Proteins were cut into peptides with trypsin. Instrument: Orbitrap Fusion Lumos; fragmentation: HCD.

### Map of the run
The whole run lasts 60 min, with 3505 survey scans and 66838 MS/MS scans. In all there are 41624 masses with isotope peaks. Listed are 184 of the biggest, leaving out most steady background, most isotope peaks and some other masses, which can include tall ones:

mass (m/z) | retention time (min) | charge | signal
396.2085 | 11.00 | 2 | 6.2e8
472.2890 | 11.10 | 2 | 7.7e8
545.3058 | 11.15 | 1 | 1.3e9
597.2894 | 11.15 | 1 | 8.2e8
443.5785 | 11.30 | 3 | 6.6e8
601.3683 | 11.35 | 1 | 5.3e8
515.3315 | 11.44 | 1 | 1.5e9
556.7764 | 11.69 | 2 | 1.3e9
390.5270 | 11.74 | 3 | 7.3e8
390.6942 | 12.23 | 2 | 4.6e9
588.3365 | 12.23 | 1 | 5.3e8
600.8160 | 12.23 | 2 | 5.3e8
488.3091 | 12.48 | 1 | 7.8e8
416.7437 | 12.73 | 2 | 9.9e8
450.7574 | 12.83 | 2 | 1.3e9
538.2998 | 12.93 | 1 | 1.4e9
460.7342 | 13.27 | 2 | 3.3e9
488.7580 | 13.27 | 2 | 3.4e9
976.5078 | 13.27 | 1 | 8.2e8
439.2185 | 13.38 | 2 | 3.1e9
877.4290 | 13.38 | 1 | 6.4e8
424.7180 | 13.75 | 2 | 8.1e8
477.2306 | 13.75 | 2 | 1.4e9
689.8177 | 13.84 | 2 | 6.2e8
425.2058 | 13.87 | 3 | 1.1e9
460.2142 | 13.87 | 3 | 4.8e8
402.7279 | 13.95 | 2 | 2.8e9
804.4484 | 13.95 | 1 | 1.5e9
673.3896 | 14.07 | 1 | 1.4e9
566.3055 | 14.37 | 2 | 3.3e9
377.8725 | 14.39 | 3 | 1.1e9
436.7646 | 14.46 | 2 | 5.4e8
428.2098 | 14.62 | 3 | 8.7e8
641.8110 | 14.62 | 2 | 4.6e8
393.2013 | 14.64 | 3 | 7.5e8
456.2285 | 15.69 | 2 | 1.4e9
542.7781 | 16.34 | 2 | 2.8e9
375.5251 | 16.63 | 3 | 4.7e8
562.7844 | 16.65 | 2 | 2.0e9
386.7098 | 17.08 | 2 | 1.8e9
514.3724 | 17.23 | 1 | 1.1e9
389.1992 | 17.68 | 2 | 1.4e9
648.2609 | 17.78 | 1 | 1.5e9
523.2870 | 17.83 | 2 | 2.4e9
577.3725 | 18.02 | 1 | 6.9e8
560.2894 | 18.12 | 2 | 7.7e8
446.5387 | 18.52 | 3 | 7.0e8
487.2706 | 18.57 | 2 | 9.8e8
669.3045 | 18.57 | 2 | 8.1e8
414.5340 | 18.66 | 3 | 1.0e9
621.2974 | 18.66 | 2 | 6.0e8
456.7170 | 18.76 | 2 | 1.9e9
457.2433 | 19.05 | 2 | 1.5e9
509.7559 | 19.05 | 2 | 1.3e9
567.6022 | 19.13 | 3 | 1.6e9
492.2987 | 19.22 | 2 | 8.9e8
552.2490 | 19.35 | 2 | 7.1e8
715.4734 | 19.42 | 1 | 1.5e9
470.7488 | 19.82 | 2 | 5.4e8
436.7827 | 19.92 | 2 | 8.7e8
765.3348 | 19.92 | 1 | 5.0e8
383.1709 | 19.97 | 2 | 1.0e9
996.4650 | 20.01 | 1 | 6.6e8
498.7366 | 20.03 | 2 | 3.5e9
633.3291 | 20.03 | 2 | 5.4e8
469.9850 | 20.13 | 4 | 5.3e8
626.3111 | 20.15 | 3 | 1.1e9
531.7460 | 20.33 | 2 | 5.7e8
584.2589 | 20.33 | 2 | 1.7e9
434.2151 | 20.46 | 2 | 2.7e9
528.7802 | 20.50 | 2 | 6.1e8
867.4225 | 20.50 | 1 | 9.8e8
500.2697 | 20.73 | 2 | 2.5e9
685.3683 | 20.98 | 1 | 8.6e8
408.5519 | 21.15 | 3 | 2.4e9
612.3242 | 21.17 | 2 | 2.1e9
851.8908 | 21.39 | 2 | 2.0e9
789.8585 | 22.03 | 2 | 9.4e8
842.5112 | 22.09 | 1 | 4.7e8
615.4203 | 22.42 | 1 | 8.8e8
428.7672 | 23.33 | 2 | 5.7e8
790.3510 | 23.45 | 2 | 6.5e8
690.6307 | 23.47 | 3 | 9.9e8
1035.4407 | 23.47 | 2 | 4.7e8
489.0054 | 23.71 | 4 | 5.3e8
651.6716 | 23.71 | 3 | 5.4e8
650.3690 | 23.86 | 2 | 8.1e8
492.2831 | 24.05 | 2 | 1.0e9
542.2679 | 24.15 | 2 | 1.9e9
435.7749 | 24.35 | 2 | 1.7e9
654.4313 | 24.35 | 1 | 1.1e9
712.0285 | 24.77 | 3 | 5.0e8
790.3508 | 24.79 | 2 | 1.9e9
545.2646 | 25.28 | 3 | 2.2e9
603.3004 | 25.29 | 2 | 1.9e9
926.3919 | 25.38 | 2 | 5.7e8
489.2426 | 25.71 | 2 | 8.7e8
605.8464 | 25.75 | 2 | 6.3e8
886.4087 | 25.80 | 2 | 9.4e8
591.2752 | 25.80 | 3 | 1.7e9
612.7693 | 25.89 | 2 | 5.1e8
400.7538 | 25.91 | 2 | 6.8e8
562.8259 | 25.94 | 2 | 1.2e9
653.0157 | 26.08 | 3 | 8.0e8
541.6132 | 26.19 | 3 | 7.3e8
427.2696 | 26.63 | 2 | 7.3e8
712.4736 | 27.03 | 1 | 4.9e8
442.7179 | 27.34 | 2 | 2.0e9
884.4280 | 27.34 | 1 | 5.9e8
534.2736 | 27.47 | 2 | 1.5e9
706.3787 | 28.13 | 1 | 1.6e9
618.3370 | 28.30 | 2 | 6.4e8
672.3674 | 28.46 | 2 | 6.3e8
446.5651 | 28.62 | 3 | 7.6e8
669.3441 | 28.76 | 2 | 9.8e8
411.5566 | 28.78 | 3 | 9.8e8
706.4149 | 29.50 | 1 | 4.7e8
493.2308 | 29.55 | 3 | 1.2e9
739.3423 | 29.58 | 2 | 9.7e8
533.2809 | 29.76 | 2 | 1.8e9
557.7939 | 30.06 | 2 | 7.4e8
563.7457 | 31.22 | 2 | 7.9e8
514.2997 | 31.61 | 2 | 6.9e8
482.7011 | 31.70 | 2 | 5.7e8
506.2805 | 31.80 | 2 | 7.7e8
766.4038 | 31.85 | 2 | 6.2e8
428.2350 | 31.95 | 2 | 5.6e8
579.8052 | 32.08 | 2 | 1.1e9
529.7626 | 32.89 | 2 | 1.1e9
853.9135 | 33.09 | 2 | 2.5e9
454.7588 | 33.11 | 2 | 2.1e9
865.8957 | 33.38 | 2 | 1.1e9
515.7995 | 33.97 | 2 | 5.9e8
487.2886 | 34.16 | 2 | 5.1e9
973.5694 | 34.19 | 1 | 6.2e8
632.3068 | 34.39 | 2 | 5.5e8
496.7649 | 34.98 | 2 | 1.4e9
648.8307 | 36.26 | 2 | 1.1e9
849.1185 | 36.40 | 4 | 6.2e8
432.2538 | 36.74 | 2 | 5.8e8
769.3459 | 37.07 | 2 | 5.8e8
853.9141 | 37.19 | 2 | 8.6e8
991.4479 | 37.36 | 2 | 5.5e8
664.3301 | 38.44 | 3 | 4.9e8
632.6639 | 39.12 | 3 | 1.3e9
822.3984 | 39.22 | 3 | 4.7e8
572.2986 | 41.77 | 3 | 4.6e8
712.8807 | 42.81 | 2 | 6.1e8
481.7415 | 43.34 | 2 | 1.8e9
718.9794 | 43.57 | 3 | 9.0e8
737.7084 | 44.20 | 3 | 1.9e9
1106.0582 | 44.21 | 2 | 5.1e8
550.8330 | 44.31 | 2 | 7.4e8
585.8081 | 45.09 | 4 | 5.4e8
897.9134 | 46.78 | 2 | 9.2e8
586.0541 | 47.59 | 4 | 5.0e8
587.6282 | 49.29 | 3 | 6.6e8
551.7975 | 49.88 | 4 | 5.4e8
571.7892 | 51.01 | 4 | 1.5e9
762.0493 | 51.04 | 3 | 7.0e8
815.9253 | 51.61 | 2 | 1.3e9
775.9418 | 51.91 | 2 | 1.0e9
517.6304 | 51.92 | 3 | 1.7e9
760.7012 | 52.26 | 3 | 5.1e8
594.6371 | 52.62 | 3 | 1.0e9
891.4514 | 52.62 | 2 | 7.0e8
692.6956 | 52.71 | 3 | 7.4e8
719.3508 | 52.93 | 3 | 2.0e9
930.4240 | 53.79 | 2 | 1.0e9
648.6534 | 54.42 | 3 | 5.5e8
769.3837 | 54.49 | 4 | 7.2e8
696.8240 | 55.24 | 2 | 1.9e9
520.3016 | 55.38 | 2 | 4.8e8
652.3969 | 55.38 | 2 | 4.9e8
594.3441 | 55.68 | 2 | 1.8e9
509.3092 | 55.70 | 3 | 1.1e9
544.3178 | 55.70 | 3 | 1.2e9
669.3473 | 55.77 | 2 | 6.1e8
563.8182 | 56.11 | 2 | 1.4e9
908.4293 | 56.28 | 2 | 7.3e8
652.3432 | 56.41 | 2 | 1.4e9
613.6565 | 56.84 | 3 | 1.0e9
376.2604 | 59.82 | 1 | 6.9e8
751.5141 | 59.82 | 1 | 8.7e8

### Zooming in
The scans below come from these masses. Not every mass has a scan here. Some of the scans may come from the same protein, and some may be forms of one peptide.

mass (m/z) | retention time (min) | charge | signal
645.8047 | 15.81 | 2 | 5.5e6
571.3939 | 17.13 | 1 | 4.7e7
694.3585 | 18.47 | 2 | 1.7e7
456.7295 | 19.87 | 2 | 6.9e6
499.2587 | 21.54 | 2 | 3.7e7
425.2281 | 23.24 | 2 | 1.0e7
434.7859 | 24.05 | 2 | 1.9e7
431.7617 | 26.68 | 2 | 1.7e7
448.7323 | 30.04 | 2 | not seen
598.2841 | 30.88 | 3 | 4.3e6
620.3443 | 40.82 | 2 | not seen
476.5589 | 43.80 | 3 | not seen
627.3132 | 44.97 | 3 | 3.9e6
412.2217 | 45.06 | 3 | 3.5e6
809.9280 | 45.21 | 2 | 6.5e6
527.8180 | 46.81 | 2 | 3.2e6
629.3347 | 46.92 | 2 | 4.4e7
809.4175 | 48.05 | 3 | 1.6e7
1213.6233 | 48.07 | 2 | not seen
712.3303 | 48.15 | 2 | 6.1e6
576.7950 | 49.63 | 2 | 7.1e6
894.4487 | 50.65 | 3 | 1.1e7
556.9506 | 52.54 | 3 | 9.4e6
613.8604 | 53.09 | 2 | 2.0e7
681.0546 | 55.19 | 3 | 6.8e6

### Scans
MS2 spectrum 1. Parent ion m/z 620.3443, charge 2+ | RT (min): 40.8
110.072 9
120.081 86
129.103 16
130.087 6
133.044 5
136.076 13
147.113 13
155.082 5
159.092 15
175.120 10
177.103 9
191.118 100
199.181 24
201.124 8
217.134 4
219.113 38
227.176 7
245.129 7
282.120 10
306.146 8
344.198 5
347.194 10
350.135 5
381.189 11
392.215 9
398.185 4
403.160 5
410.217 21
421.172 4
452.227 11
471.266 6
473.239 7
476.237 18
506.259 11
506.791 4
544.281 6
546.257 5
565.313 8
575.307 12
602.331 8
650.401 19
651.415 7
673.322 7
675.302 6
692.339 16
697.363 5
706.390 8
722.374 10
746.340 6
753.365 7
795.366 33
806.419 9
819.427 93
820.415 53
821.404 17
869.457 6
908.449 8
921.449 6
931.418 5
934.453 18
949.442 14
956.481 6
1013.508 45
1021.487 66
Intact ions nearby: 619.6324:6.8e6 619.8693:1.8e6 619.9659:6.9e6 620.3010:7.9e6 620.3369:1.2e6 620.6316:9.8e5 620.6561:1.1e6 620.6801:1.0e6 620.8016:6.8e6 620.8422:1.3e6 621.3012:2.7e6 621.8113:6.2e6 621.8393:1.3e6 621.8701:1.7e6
Match: LIGSYTSPFVR (high, 99%)
Labelled peaks:
- y1, 175.120
- y6, 706.390
- y7, 869.457
- y8, 956.481
- y9, 1013.508
- b2, 227.176
- b7, 722.374
- b8, 819.427
- a2, 199.181
- internal-PFV, 344.198
- immonium F, 120.081
- immonium Y, 136.076
Another precursor seems to contribute: GSHVAIDDIEGAWNSGTK, charge 3, m/z 619.63; its peaks: y1 147.113, b3 282.120, b4 381.189, y4 392.215, b5 452.227, y5 506.259, b6 565.313, y6 692.339, b8 795.366, b9 908.449, y9 949.442

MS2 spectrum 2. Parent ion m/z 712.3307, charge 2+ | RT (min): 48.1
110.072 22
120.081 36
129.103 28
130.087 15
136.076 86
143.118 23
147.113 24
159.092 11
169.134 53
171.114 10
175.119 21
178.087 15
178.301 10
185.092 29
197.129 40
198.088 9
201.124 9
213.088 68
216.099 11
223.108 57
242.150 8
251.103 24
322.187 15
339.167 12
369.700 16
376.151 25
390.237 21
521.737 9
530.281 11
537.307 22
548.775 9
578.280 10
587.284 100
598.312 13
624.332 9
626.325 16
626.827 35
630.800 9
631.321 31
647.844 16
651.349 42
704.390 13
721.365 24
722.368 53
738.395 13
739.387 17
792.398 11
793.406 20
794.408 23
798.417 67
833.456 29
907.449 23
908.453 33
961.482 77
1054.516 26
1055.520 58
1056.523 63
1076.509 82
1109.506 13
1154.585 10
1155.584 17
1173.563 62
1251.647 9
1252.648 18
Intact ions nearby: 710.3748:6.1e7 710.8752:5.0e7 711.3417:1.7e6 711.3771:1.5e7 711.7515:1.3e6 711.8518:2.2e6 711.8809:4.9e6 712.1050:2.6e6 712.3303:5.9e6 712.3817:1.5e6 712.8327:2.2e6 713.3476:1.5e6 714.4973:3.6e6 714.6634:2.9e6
Match: YSPDYFNFGSVK (high, 99%)
Labelled peaks:
- y1, 147.113
- y4, 390.237
- y5, 537.307
- y6, 651.349
- y7, 798.417
- y8, 961.482
- y9, 1076.509
- y10, 1173.563
- y10 2+, 587.284
- y11 2+, 630.800
- b2, 251.103
- y1-H2O, 129.103
- y1-NH3, 130.087
- y10-H2O 2+, 578.280
- a2, 223.108
- internal-SP, 185.092
- internal-PD, 213.088
- internal-PDY, 376.151
- immonium F, 120.081
- immonium Y, 136.076

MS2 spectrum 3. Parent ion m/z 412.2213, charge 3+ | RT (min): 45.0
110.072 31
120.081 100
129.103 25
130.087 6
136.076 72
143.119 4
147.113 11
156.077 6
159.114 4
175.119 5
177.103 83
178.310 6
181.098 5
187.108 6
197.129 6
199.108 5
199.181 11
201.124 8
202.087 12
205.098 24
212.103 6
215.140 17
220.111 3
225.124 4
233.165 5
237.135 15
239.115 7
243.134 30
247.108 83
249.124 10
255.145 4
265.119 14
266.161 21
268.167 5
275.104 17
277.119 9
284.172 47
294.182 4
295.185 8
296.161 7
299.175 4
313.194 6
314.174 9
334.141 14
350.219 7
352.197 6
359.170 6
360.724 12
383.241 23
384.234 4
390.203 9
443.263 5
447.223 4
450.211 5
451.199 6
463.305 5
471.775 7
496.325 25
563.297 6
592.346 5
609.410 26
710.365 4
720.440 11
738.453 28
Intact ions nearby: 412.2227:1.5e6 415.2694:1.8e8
Match: EYGFELLVHK (high, 99%)
Labelled peaks:
- y1, 147.113
- y2, 284.172
- y3, 383.241
- y4, 496.325
- y5, 609.410
- y6, 738.453
- y7 2+, 443.263
- y8 2+, 471.775
- y1-H2O, 129.103
- y1-NH3, 130.087
- y2-H2O, 266.161
- y6-H2O, 720.440
- y6-H2O 2+, 360.724
- b2-H2O, 275.104
- a2, 265.119
- internal-GF-CO, 177.103
- internal-GF, 205.098
- internal-EL-CO, 215.140
- internal-EL-H2O, 225.124
- internal-VH, 237.135
- internal-EL, 243.134
- internal-FE-CO, 249.124
- internal-FE, 277.119
- internal-GFE, 334.141
- internal-LVH, 350.219
- internal-FEL, 390.203
- internal-GFEL, 447.223
- internal-LLVH, 463.305
- immonium H, 110.072
- immonium F, 120.081
- immonium Y, 136.076

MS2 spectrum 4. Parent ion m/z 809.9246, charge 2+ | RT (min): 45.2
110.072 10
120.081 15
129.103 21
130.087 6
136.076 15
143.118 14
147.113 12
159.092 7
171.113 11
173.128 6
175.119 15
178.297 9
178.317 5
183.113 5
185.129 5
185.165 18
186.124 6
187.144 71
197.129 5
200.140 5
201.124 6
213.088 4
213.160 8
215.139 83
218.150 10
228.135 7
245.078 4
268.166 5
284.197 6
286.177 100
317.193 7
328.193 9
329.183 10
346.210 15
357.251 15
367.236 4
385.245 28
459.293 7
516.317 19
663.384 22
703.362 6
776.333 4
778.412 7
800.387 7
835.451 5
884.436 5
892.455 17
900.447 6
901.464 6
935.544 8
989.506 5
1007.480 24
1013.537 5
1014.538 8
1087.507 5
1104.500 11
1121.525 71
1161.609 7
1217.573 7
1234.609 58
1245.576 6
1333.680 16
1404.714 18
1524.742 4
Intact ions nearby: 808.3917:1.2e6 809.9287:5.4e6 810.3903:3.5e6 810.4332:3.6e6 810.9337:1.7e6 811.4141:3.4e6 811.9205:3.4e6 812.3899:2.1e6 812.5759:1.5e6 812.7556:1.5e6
Match: TLAVINDNDFGLQAK (high, 99%)
Labelled peaks:
- y1, 147.113
- y2, 218.150
- y3, 346.210
- y4, 459.293
- y5, 516.317
- y6, 663.384
- y7, 778.412
- y8, 892.455
- y9, 1007.480
- y10, 1121.525
- y11, 1234.609
- y12, 1333.680
- y13, 1404.714
- b2, 215.139
- b3, 286.177
- b4, 385.245
- y1-H2O, 129.103
- y1-NH3, 130.087
- y2-H2O, 200.140
- y2-NH3, 201.124
- y3-NH3, 329.183
- y10-NH3, 1104.500
- y11-NH3, 1217.573
- b2-H2O, 197.129
- b3-H2O, 268.166
- b4-H2O, 367.236
- a2, 187.144
- a4, 357.251
- internal-AV-CO, 143.118
- internal-AV, 171.113
- internal-LA, 185.129
- internal-VI-CO, 185.165
- internal-VI, 213.160
- internal-IN, 228.135
- internal-LAV, 284.197
- immonium F, 120.081

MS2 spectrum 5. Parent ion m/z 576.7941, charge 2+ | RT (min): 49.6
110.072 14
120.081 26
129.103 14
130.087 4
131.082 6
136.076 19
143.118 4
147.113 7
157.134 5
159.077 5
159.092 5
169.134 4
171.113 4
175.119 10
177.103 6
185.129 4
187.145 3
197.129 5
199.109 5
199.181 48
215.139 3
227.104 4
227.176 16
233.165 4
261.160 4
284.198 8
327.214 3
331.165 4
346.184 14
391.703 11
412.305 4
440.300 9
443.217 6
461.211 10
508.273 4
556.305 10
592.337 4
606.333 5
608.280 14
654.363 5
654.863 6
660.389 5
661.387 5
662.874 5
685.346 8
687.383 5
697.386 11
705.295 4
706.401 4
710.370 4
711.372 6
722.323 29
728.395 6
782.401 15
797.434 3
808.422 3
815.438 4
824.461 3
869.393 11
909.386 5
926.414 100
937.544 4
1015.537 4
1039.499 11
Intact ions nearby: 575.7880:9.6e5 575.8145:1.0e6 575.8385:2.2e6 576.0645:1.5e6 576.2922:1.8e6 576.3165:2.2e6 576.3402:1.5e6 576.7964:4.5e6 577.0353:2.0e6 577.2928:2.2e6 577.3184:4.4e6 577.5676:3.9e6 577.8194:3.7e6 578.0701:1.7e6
Match: no reliable match

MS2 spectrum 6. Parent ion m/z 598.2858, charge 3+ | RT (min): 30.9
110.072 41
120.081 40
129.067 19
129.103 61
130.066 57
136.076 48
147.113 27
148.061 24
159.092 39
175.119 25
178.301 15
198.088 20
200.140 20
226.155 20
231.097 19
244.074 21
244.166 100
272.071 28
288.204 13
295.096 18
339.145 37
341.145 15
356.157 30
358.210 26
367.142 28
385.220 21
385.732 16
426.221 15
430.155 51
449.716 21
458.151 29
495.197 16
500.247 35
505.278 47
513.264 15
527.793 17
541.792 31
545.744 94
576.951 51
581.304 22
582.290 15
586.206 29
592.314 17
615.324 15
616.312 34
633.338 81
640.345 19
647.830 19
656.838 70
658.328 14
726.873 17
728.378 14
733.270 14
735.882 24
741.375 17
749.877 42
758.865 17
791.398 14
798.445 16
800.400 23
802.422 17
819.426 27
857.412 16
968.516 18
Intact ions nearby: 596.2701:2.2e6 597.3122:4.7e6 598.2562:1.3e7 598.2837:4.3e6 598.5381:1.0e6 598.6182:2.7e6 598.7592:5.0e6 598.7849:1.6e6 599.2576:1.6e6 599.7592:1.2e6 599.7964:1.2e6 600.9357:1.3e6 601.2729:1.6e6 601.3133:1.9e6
Match: RIDKEGVFHTEWM(+15.99)E (high, 99%)
Labelled peaks:
- y1, 148.061
- y2, 295.096
- b3, 385.220
- b7, 798.445
- b9 2+, 541.792
- b10 2+, 592.314
- b11 2+, 656.838
- b12 2+, 749.877
- y2-CH4SO, 231.097
- b11-H2O 2+, 647.830
- prec-CH4SO 3+, 576.951
- immonium H, 110.072
- immonium F, 120.081
- immonium W, 159.092

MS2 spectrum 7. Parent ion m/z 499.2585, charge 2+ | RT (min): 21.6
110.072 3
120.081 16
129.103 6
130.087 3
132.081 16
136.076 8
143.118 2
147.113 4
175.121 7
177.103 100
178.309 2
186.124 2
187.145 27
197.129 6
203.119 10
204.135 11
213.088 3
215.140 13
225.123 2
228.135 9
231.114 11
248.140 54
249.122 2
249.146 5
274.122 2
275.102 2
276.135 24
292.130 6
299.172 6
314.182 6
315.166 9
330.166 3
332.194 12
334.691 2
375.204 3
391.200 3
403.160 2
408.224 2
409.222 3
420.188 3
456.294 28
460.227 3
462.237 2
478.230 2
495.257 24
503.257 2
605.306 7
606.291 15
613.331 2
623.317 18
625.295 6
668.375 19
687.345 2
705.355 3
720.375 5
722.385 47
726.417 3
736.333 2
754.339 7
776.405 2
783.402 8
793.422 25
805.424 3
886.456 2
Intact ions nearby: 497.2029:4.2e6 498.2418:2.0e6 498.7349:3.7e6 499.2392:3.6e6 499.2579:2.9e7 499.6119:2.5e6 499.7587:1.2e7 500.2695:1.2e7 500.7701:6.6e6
Match: (+57.02)-FAVQYQGK (fairly high, 85%) or anything else (very low, 15%)
Labelled peaks:
- y1, 147.113
- y2, 204.135
- y3, 332.194
- y4, 495.257
- y5, 623.317
- y6, 722.385
- y7, 793.422
- b2, 276.135
- b3, 375.204
- y1-H2O, 129.103
- y1-NH3, 130.087
- y2-H2O, 186.124
- y3-H2O, 314.182
- y3-NH3, 315.166
- y4-NH3, 478.230
- y5-NH3, 606.291
- y6-NH3, 705.355
- a1, 177.103
- a2, 248.140
- internal-VQ, 228.135
- internal-QY, 292.130
- internal-AVQ, 299.172
- internal-VQY, 391.200
- internal-QYQ, 420.188
- internal-AVQY, 462.237
- immonium F, 120.081
- immonium Y, 136.076

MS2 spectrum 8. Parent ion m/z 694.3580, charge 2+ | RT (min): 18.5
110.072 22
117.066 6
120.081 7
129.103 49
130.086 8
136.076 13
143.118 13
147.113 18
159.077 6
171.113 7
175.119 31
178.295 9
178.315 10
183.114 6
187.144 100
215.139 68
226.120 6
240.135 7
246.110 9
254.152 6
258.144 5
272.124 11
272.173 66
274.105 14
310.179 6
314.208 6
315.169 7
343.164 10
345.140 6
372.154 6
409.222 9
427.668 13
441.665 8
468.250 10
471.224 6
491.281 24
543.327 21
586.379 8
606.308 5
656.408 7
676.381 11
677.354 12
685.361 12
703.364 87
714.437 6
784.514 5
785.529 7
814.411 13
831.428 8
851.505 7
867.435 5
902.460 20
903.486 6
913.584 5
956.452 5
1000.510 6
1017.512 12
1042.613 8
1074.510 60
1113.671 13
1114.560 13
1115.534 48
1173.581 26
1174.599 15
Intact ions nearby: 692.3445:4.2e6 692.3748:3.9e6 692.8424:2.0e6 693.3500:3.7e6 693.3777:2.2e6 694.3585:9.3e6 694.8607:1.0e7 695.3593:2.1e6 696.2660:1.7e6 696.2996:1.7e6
Match: unidentified

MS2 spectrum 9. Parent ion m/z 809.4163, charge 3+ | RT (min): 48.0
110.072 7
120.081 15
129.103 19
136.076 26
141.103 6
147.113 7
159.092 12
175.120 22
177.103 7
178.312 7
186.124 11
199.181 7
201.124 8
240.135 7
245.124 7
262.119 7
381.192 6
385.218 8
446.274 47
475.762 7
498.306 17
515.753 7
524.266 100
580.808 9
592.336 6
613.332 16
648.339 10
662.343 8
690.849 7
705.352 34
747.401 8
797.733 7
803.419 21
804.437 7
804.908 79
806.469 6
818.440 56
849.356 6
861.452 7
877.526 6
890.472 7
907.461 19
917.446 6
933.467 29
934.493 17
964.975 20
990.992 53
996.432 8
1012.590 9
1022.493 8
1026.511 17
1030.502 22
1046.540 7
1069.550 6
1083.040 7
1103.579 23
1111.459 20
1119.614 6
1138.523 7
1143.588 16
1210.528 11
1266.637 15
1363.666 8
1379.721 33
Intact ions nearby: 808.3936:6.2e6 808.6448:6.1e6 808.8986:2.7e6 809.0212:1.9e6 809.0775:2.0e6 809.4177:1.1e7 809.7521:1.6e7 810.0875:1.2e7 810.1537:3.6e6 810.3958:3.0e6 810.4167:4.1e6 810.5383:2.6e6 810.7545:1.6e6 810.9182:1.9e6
Match: LLRDDRYDIYGLDIGSDAISR (high, 99%)
Labelled peaks:
- y1, 175.120
- y4, 446.274
- y6, 648.339
- y7, 705.352
- y8, 818.440
- y9, 933.467
- y11, 1103.579
- y12, 1266.637
- y13, 1379.721
- y16 2+, 907.461
- y17 2+, 964.975
- y18 2+, 1022.493
- b4, 498.306
- b5, 613.332
- b6 2+, 385.218
- b8 2+, 524.266
- b9 2+, 580.808
- b10 2+, 662.343
- b11 2+, 690.849
- b12 2+, 747.401
- b13 2+, 804.908
- b14 2+, 861.452
- b17 2+, 990.992
- b18 2+, 1026.511
- y2-NH3, 245.124
- b8-NH3, 1030.502
- b8-NH3 2+, 515.753
- b9-NH3, 1143.588
- b11-NH3, 1363.666
- a2, 199.181
- prec-H2O 3+, 803.419
- internal-IS, 201.124
- immonium Y, 136.076

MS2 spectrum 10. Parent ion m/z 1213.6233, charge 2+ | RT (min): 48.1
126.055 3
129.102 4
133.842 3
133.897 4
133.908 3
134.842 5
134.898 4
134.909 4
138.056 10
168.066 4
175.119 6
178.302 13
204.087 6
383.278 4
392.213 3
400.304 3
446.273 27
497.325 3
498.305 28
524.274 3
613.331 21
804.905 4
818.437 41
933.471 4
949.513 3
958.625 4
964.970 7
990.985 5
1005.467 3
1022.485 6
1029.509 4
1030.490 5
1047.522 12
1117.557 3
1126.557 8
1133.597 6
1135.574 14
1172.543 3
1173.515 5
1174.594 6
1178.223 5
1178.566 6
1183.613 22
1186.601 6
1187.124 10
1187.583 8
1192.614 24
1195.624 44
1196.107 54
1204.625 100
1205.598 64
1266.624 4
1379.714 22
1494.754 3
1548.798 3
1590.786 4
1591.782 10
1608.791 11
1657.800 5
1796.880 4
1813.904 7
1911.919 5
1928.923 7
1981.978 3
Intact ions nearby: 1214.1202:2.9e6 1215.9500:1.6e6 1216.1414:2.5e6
Same neutral mass as scan 9, in a different charge state and at about the same time. Recurring here: that scan's y1, y4, y8, y9, y12, y13, y17 2+ and y18 2+.
Match: LLRDDRYDIYGLDIGSDAISR (high, 99%)
Labelled peaks:
- y1, 175.119
- y4, 446.273
- y8, 818.437
- y9, 933.471
- y12, 1266.624
- y13, 1379.714
- y14, 1494.754
- y15, 1657.800
- y16, 1813.904
- y17, 1928.923
- y17 2+, 964.970
- y18 2+, 1022.485
- b3, 383.278
- b4, 498.305
- b5, 613.331
- b8, 1047.522
- b13, 1608.791
- b13 2+, 804.905
- b17 2+, 990.985
- b20 2+, 1126.557
- y16-NH3, 1796.880
- y17-NH3, 1911.919
- b8-H2O, 1029.509
- b8-NH3, 1030.490
- b13-H2O, 1590.786
- b13-NH3, 1591.782
- b20-H2O 2+, 1117.557
- prec-H2O 2+, 1204.625

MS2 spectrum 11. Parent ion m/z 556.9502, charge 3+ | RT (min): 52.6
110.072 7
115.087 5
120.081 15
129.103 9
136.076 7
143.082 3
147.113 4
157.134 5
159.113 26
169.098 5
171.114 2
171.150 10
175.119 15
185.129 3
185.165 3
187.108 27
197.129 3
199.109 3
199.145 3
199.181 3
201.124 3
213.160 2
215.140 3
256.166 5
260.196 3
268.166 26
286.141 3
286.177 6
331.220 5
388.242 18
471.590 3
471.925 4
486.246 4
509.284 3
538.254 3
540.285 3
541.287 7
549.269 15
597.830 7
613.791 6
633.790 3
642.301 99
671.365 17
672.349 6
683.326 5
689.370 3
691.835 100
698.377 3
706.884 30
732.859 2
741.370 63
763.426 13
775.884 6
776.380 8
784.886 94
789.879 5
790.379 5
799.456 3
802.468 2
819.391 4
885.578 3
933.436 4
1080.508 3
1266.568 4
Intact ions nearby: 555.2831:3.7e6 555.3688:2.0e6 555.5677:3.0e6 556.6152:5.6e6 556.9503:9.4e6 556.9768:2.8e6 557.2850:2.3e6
Match: VSVVGEFNFWDGRR with an M+1 precursor (high, 99%)
Labelled peaks:
- y1, 175.119
- y2, 331.220
- y3, 388.242
- y8 2+, 549.269
- y9 2+, 613.791
- y10 2+, 642.301
- y11 2+, 691.835
- y12 2+, 741.370
- y13 2+, 784.886
- b2, 187.108
- b3, 286.177
- y4-NH3, 486.246
- y6-NH3, 819.391
- y7-NH3, 933.436
- y8-NH3, 1080.508
- y10-NH3, 1266.568
- y10-NH3 2+, 633.790
- y11-NH3 2+, 683.326
- y12-NH3 2+, 732.859
- y13-H2O 2+, 775.884
- y13-NH3 2+, 776.380
- b2-H2O, 169.098
- b3-H2O, 268.166
- a2, 159.113
- internal-VV-CO, 171.150
- internal-VV, 199.145
- internal-VVG, 256.166
- internal-VGE, 286.141
- immonium F, 120.081

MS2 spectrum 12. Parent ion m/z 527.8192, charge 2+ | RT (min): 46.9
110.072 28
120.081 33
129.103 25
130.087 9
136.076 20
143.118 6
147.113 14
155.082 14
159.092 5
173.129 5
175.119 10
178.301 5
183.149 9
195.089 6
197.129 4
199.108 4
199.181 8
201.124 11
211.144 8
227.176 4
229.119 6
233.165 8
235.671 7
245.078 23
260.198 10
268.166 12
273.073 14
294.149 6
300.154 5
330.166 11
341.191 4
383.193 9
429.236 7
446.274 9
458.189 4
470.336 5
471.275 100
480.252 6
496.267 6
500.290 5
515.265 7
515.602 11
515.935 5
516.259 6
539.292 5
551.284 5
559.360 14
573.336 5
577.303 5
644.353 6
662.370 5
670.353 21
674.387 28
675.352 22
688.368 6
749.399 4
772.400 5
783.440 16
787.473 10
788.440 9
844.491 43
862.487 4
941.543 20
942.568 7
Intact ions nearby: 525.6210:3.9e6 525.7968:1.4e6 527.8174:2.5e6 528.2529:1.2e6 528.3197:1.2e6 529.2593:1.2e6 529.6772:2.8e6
Match: IPGIDLTLGR (high, 99%)
Labelled peaks:
- y1, 175.119
- y4, 446.274
- y5, 559.360
- y6, 674.387
- y7, 787.473
- y8, 844.491
- y9, 941.543
- y9 2+, 471.275
- b2, 211.144
- b3, 268.166
- a2, 183.149
- internal-DLT, 330.166
- internal-PGID, 383.193

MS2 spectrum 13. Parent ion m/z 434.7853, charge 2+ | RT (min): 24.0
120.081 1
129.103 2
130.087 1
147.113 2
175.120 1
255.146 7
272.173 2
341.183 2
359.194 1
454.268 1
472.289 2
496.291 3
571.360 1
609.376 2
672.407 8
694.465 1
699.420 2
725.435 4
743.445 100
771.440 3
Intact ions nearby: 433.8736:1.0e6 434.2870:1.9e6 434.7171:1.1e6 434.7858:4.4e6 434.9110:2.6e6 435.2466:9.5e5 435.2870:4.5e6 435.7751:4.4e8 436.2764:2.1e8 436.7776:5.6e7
Match: RLPELLK (fairly high, 90%)
Labelled peaks:
- y1, 147.113
- b4, 496.291
- b5, 609.376
- y1-H2O, 129.103
- y1-NH3, 130.087

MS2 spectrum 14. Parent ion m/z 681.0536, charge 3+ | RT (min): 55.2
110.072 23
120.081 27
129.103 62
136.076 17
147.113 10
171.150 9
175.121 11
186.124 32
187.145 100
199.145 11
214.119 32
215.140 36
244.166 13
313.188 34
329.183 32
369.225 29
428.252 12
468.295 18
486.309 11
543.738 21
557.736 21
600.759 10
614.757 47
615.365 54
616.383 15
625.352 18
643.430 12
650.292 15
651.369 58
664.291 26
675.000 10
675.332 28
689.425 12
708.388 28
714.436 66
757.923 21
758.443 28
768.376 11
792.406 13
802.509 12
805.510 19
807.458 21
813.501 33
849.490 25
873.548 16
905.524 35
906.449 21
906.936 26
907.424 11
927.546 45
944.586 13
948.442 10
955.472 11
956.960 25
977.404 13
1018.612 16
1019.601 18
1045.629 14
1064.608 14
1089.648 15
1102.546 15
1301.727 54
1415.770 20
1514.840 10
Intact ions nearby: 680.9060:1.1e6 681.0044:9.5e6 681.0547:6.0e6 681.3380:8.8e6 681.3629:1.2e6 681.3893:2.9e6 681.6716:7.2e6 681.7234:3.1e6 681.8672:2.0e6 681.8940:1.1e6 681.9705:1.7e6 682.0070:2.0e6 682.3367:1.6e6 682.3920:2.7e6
Match: TLNVVVNPDALFDVQIKR (high, 99%)
Labelled peaks:
- y1, 175.121
- y5, 643.430
- y7, 905.524
- y8, 1018.612
- y9, 1089.648
- y11, 1301.727
- y11 2+, 651.369
- y12, 1415.770
- y12 2+, 708.388
- y13, 1514.840
- y13 2+, 757.923
- y14 2+, 807.458
- b2, 215.140
- b3, 329.183
- b4, 428.252
- a2, 187.145
- internal-NVV, 313.188
- immonium F, 120.081

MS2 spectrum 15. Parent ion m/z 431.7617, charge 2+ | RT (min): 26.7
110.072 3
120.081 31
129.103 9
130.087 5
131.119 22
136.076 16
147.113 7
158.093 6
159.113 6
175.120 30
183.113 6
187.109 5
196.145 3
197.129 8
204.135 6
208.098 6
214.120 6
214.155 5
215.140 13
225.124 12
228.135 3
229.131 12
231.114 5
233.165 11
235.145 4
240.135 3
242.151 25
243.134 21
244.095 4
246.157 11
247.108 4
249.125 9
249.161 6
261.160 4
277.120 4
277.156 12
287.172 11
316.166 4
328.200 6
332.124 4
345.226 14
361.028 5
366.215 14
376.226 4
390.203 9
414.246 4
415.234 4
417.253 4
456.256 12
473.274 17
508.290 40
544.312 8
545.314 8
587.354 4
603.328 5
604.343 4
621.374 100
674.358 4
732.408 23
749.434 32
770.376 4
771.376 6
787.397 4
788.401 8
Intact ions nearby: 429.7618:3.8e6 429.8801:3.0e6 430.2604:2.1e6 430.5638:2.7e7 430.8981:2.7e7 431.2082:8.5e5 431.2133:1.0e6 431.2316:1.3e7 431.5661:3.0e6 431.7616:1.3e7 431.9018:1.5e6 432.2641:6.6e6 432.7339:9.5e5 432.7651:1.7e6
Match: IQLYVAR (high, 99%)
Labelled peaks:
- y1, 175.120
- y2, 246.157
- y3, 345.226
- y4, 508.290
- y5, 621.374
- y6, 749.434
- b2, 242.151
- y1-NH3, 158.093
- y2-NH3, 229.131
- y3-NH3, 328.200
- y5-NH3, 604.343
- y6-NH3, 732.408
- b2-NH3, 225.124
- a2, 214.155
- internal-LY-CO, 249.161
- internal-LY, 277.156
- internal-LYV, 376.226
- immonium Y, 136.076

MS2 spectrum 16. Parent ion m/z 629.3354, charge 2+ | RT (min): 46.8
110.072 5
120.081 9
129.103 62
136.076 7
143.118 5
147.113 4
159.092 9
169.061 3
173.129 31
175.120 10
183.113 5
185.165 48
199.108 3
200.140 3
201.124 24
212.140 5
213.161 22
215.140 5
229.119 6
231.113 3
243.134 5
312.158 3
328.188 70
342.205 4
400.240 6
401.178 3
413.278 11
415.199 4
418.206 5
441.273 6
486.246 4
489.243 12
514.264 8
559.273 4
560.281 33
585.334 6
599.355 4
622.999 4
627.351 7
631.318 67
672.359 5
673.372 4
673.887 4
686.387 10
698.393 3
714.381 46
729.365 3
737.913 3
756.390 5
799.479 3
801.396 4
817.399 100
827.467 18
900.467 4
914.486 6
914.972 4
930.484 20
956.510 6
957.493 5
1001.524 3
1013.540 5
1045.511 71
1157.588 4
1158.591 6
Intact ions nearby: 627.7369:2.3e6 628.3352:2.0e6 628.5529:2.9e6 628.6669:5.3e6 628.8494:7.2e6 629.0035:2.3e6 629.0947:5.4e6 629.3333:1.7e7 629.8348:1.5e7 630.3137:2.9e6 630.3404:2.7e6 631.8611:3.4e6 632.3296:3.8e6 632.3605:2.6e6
Match: VIDIWAAANER (high, 99%)
Labelled peaks:
- y1, 175.120
- y3, 418.206
- y4, 489.243
- y5, 560.281
- y6, 631.318
- y7, 817.399
- y8, 930.484
- y9, 1045.511
- y10, 1158.591
- b2, 213.161
- b3, 328.188
- b4, 441.273
- b5, 627.351
- b6, 698.393
- y3-NH3, 401.178
- a2, 185.165
- a4, 413.278
- a5, 599.355
- internal-ID-CO, 201.124
- internal-ID, 229.119
- internal-IDI, 342.205
- internal-DIW, 415.199
- immonium W, 159.092

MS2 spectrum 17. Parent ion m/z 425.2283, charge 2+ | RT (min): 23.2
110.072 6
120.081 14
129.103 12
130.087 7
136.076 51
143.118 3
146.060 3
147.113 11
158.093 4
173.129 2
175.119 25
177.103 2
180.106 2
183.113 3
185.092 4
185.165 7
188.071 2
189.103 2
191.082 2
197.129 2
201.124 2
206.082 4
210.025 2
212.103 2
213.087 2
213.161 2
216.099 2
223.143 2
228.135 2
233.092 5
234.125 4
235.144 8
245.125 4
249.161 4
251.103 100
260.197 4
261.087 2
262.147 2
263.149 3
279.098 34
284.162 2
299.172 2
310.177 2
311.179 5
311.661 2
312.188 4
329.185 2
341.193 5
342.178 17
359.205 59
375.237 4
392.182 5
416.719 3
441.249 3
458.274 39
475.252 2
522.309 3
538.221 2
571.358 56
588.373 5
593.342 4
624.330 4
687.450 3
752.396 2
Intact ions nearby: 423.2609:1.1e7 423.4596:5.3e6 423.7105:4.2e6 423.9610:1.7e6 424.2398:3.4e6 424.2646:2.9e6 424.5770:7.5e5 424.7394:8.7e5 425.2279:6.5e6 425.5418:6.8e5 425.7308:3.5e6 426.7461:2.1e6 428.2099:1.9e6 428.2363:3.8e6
Match: DYLVPSR (medium, 80%) or anything else (very low, 20%)
Labelled peaks:
- y1, 175.119
- y3, 359.205
- y4, 458.274
- y5, 571.358
- b2, 279.098
- b3, 392.182
- y1-NH3, 158.093
- y2-NH3, 245.125
- y3-H2O, 341.193
- y3-NH3, 342.178
- y4-NH3, 441.249
- b2-H2O, 261.087
- a2, 251.103
- prec-NH3 2+, 416.719
- internal-PS, 185.092
- internal-LV-CO, 185.165
- internal-VP, 197.129
- internal-LV, 213.161
- internal-VPS, 284.162
- immonium Y, 136.076

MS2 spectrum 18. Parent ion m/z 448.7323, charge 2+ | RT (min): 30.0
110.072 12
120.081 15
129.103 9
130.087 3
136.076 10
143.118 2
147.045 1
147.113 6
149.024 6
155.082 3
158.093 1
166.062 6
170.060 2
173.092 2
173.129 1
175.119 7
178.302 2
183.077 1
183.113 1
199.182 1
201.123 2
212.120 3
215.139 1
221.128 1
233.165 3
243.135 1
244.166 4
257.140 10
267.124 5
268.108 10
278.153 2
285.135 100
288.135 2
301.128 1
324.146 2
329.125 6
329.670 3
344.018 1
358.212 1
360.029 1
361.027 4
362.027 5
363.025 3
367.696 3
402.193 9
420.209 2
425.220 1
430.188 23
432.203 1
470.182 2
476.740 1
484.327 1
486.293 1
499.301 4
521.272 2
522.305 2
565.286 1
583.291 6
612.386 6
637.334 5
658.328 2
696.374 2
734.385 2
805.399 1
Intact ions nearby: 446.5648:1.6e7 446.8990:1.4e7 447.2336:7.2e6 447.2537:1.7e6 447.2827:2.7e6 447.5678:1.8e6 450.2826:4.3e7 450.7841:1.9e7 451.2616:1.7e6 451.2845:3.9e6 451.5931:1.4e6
Match: EALGTFMK (fairly high, 90%)
Labelled peaks:
- y1, 147.113
- y2, 278.153
- y3, 425.220
- y5, 583.291
- y6, 696.374
- y1-H2O, 129.103
- y1-NH3, 130.087
- y5-H2O, 565.286
- b2-H2O, 183.077
- a2, 173.092
- immonium F, 120.081

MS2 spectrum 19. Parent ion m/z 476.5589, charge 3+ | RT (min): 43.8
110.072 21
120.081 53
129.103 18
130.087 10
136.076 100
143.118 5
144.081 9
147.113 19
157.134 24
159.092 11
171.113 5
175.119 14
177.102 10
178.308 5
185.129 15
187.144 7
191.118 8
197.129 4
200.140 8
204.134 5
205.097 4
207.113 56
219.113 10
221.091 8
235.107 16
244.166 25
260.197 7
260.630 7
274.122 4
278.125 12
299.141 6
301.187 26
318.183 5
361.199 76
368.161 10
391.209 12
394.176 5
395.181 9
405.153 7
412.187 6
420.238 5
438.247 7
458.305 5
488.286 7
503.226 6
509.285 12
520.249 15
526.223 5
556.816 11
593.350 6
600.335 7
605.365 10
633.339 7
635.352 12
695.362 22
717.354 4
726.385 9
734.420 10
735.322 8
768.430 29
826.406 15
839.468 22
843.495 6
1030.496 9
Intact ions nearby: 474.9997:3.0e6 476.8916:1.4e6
Match: AYYGFMWAHPGK (high, 99%)
Labelled peaks:
- y1, 147.113
- y2, 204.134
- y3, 301.187
- y4, 438.247
- y5, 509.285
- y6, 695.362
- y7, 826.406
- y9, 1030.496
- b2, 235.107
- y1-H2O, 129.103
- y1-NH3, 130.087
- y4-H2O, 420.238
- a2, 207.113
- internal-GF-CO, 177.102
- internal-GF, 205.097
- internal-YG, 221.091
- internal-YGF, 368.161
- internal-WAH, 395.181
- internal-MWAH, 526.223
- immonium H, 110.072
- immonium F, 120.081
- immonium Y, 136.076
- immonium W, 159.092

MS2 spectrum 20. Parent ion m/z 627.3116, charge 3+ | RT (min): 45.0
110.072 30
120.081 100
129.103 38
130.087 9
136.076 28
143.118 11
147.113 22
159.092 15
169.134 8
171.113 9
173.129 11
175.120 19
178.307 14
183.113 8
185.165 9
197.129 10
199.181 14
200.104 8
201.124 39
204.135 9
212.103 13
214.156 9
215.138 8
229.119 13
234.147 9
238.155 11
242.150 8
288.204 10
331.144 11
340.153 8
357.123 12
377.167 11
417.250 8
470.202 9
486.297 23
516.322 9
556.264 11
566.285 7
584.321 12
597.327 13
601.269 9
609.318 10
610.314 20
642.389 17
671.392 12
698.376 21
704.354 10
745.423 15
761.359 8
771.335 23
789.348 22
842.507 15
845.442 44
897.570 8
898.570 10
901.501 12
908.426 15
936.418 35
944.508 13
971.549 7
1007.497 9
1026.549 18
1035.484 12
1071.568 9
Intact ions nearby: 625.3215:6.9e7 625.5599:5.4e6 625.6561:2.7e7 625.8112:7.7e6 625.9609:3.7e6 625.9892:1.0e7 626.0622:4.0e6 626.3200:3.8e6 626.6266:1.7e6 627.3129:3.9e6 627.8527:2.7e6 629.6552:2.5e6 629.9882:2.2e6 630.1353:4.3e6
Match: RAD(+57.02)GSGTSFVFTSYLSK (low, 50%) or (+57.02)-RADGSGTSFVFTSYLSK (very low, 15%) or anything else (very low, 35%)
Labelled peaks (best match):
- y1, 147.113
- y2, 234.147
- y5, 597.327
- y6, 698.376
- y7, 845.442
- y8, 944.508
- b6, 601.269
- b8, 789.348
- b9, 936.418
- b10, 1035.484
- y1-H2O, 129.103
- y1-NH3, 130.087
- b8-H2O, 771.335
- a8, 761.359
- a9, 908.426
- a10, 1007.497
- immonium F, 120.081
- immonium Y, 136.076

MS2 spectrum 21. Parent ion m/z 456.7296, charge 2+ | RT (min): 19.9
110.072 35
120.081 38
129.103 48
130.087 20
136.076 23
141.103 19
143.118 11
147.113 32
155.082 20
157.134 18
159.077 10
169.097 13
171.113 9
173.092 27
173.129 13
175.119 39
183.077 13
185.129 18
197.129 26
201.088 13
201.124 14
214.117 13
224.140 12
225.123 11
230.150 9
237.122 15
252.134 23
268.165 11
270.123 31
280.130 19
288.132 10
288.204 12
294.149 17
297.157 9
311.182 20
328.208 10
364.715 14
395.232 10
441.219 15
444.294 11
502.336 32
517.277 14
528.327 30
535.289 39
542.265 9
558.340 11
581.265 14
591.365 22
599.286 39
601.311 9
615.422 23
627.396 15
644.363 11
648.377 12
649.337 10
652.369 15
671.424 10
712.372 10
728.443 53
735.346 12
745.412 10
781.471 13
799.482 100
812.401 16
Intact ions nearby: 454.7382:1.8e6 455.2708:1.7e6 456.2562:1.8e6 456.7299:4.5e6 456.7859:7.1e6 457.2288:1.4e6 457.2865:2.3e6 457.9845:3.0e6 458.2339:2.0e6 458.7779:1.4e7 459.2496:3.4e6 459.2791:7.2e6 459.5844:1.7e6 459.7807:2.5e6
Compared with scan 18, the neutral mass is about 15.99 Da heavier. Shared peaks include that scan's y1. Shifted by that mass: that scan's y2 to 294.149, y3 to 441.219, y5 to 599.286, y6 to 712.372.
Match: EALGTFM(+15.99)K (high, 99%)
Labelled peaks:
- y1, 147.113
- y2, 294.149
- y3, 441.219
- y4, 542.265
- y5, 599.286
- y6, 712.372
- b2, 201.088
- y1-H2O, 129.103
- y1-NH3, 130.087
- y2-CH4SO, 230.150
- y5-CH4SO, 535.289
- y6-CH4SO, 648.377
- b2-H2O, 183.077
- a2, 173.092
- immonium F, 120.081

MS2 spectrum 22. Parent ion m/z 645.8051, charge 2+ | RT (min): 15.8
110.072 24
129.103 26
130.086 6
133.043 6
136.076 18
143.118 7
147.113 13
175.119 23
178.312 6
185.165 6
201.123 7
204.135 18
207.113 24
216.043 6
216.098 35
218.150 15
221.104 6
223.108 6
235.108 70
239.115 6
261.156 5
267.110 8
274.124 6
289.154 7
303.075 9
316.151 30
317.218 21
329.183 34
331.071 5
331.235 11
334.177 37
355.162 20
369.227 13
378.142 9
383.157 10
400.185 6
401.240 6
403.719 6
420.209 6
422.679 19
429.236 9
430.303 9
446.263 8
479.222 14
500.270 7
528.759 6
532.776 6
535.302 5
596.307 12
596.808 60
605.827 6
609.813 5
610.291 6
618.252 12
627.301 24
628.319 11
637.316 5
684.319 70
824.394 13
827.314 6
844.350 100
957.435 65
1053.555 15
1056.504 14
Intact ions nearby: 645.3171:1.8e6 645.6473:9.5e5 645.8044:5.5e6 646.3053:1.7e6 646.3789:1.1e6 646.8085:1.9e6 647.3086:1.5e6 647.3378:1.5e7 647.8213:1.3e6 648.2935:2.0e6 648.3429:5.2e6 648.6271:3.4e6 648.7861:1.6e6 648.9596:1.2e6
Match: YAVLC(+57.02)GGGSNHR (high, 99%)
Labelled peaks:
- y1, 175.119
- y6, 627.301
- y7, 684.319
- y8, 844.350
- y8 2+, 422.679
- y9, 957.435
- y9 2+, 479.222
- y10, 1056.504
- y10 2+, 528.759
- b2, 235.108
- b3, 334.177
- a2, 207.113
- internal-LC(+57.02), 274.124
- immonium H, 110.072
- immonium C(cam), 133.043
- immonium Y, 136.076

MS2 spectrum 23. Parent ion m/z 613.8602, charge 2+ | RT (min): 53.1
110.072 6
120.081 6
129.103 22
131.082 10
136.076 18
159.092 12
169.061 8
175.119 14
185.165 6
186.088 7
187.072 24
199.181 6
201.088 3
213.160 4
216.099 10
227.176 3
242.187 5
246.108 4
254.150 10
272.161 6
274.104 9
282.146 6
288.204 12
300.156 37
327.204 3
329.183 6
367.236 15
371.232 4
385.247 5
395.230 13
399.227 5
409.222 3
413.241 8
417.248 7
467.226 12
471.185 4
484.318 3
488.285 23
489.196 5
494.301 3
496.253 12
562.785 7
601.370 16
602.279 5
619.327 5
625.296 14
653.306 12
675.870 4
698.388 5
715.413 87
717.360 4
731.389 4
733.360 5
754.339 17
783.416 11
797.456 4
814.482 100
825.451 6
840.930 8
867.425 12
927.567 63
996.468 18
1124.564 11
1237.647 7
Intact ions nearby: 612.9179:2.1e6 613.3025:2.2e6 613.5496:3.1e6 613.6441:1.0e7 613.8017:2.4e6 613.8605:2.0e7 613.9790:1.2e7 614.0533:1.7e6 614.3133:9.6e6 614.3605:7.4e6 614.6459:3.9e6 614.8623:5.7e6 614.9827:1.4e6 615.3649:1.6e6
Match: unknown

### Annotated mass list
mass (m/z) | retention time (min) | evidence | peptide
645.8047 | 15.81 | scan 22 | YAVLC(+57.02)GGGSNHR
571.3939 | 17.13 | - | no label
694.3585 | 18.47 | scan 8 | no label
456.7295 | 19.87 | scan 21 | EALGTFM(+15.99)K
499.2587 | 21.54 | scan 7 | (+57.02)-FAVQYQGK
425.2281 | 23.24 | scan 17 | DYLVPSR (uncertain)
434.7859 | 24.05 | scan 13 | RLPELLK
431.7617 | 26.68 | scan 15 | IQLYVAR
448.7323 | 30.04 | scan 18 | EALGTFMK
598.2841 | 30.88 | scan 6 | RIDKEGVFHTEWM(+15.99)E
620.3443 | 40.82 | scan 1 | LIGSYTSPFVR
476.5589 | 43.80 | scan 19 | AYYGFMWAHPGK
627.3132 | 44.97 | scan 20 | RAD(+57.02)GSGTSFVFTSYLSK (uncertain)
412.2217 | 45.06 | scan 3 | EYGFELLVHK
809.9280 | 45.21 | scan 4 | TLAVINDNDFGLQAK
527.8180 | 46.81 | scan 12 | IPGIDLTLGR
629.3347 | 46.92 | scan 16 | VIDIWAAANER
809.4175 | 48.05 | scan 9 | LLRDDRYDIYGLDIGSDAISR
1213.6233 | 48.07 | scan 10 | LLRDDRYDIYGLDIGSDAISR
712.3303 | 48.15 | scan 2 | YSPDYFNFGSVK
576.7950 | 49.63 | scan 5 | no label
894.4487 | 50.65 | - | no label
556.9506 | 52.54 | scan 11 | VSVVGEFNFWDGRR with an M+1 precursor
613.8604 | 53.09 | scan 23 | no label
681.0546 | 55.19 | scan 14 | TLNVVVNPDALFDVQIKR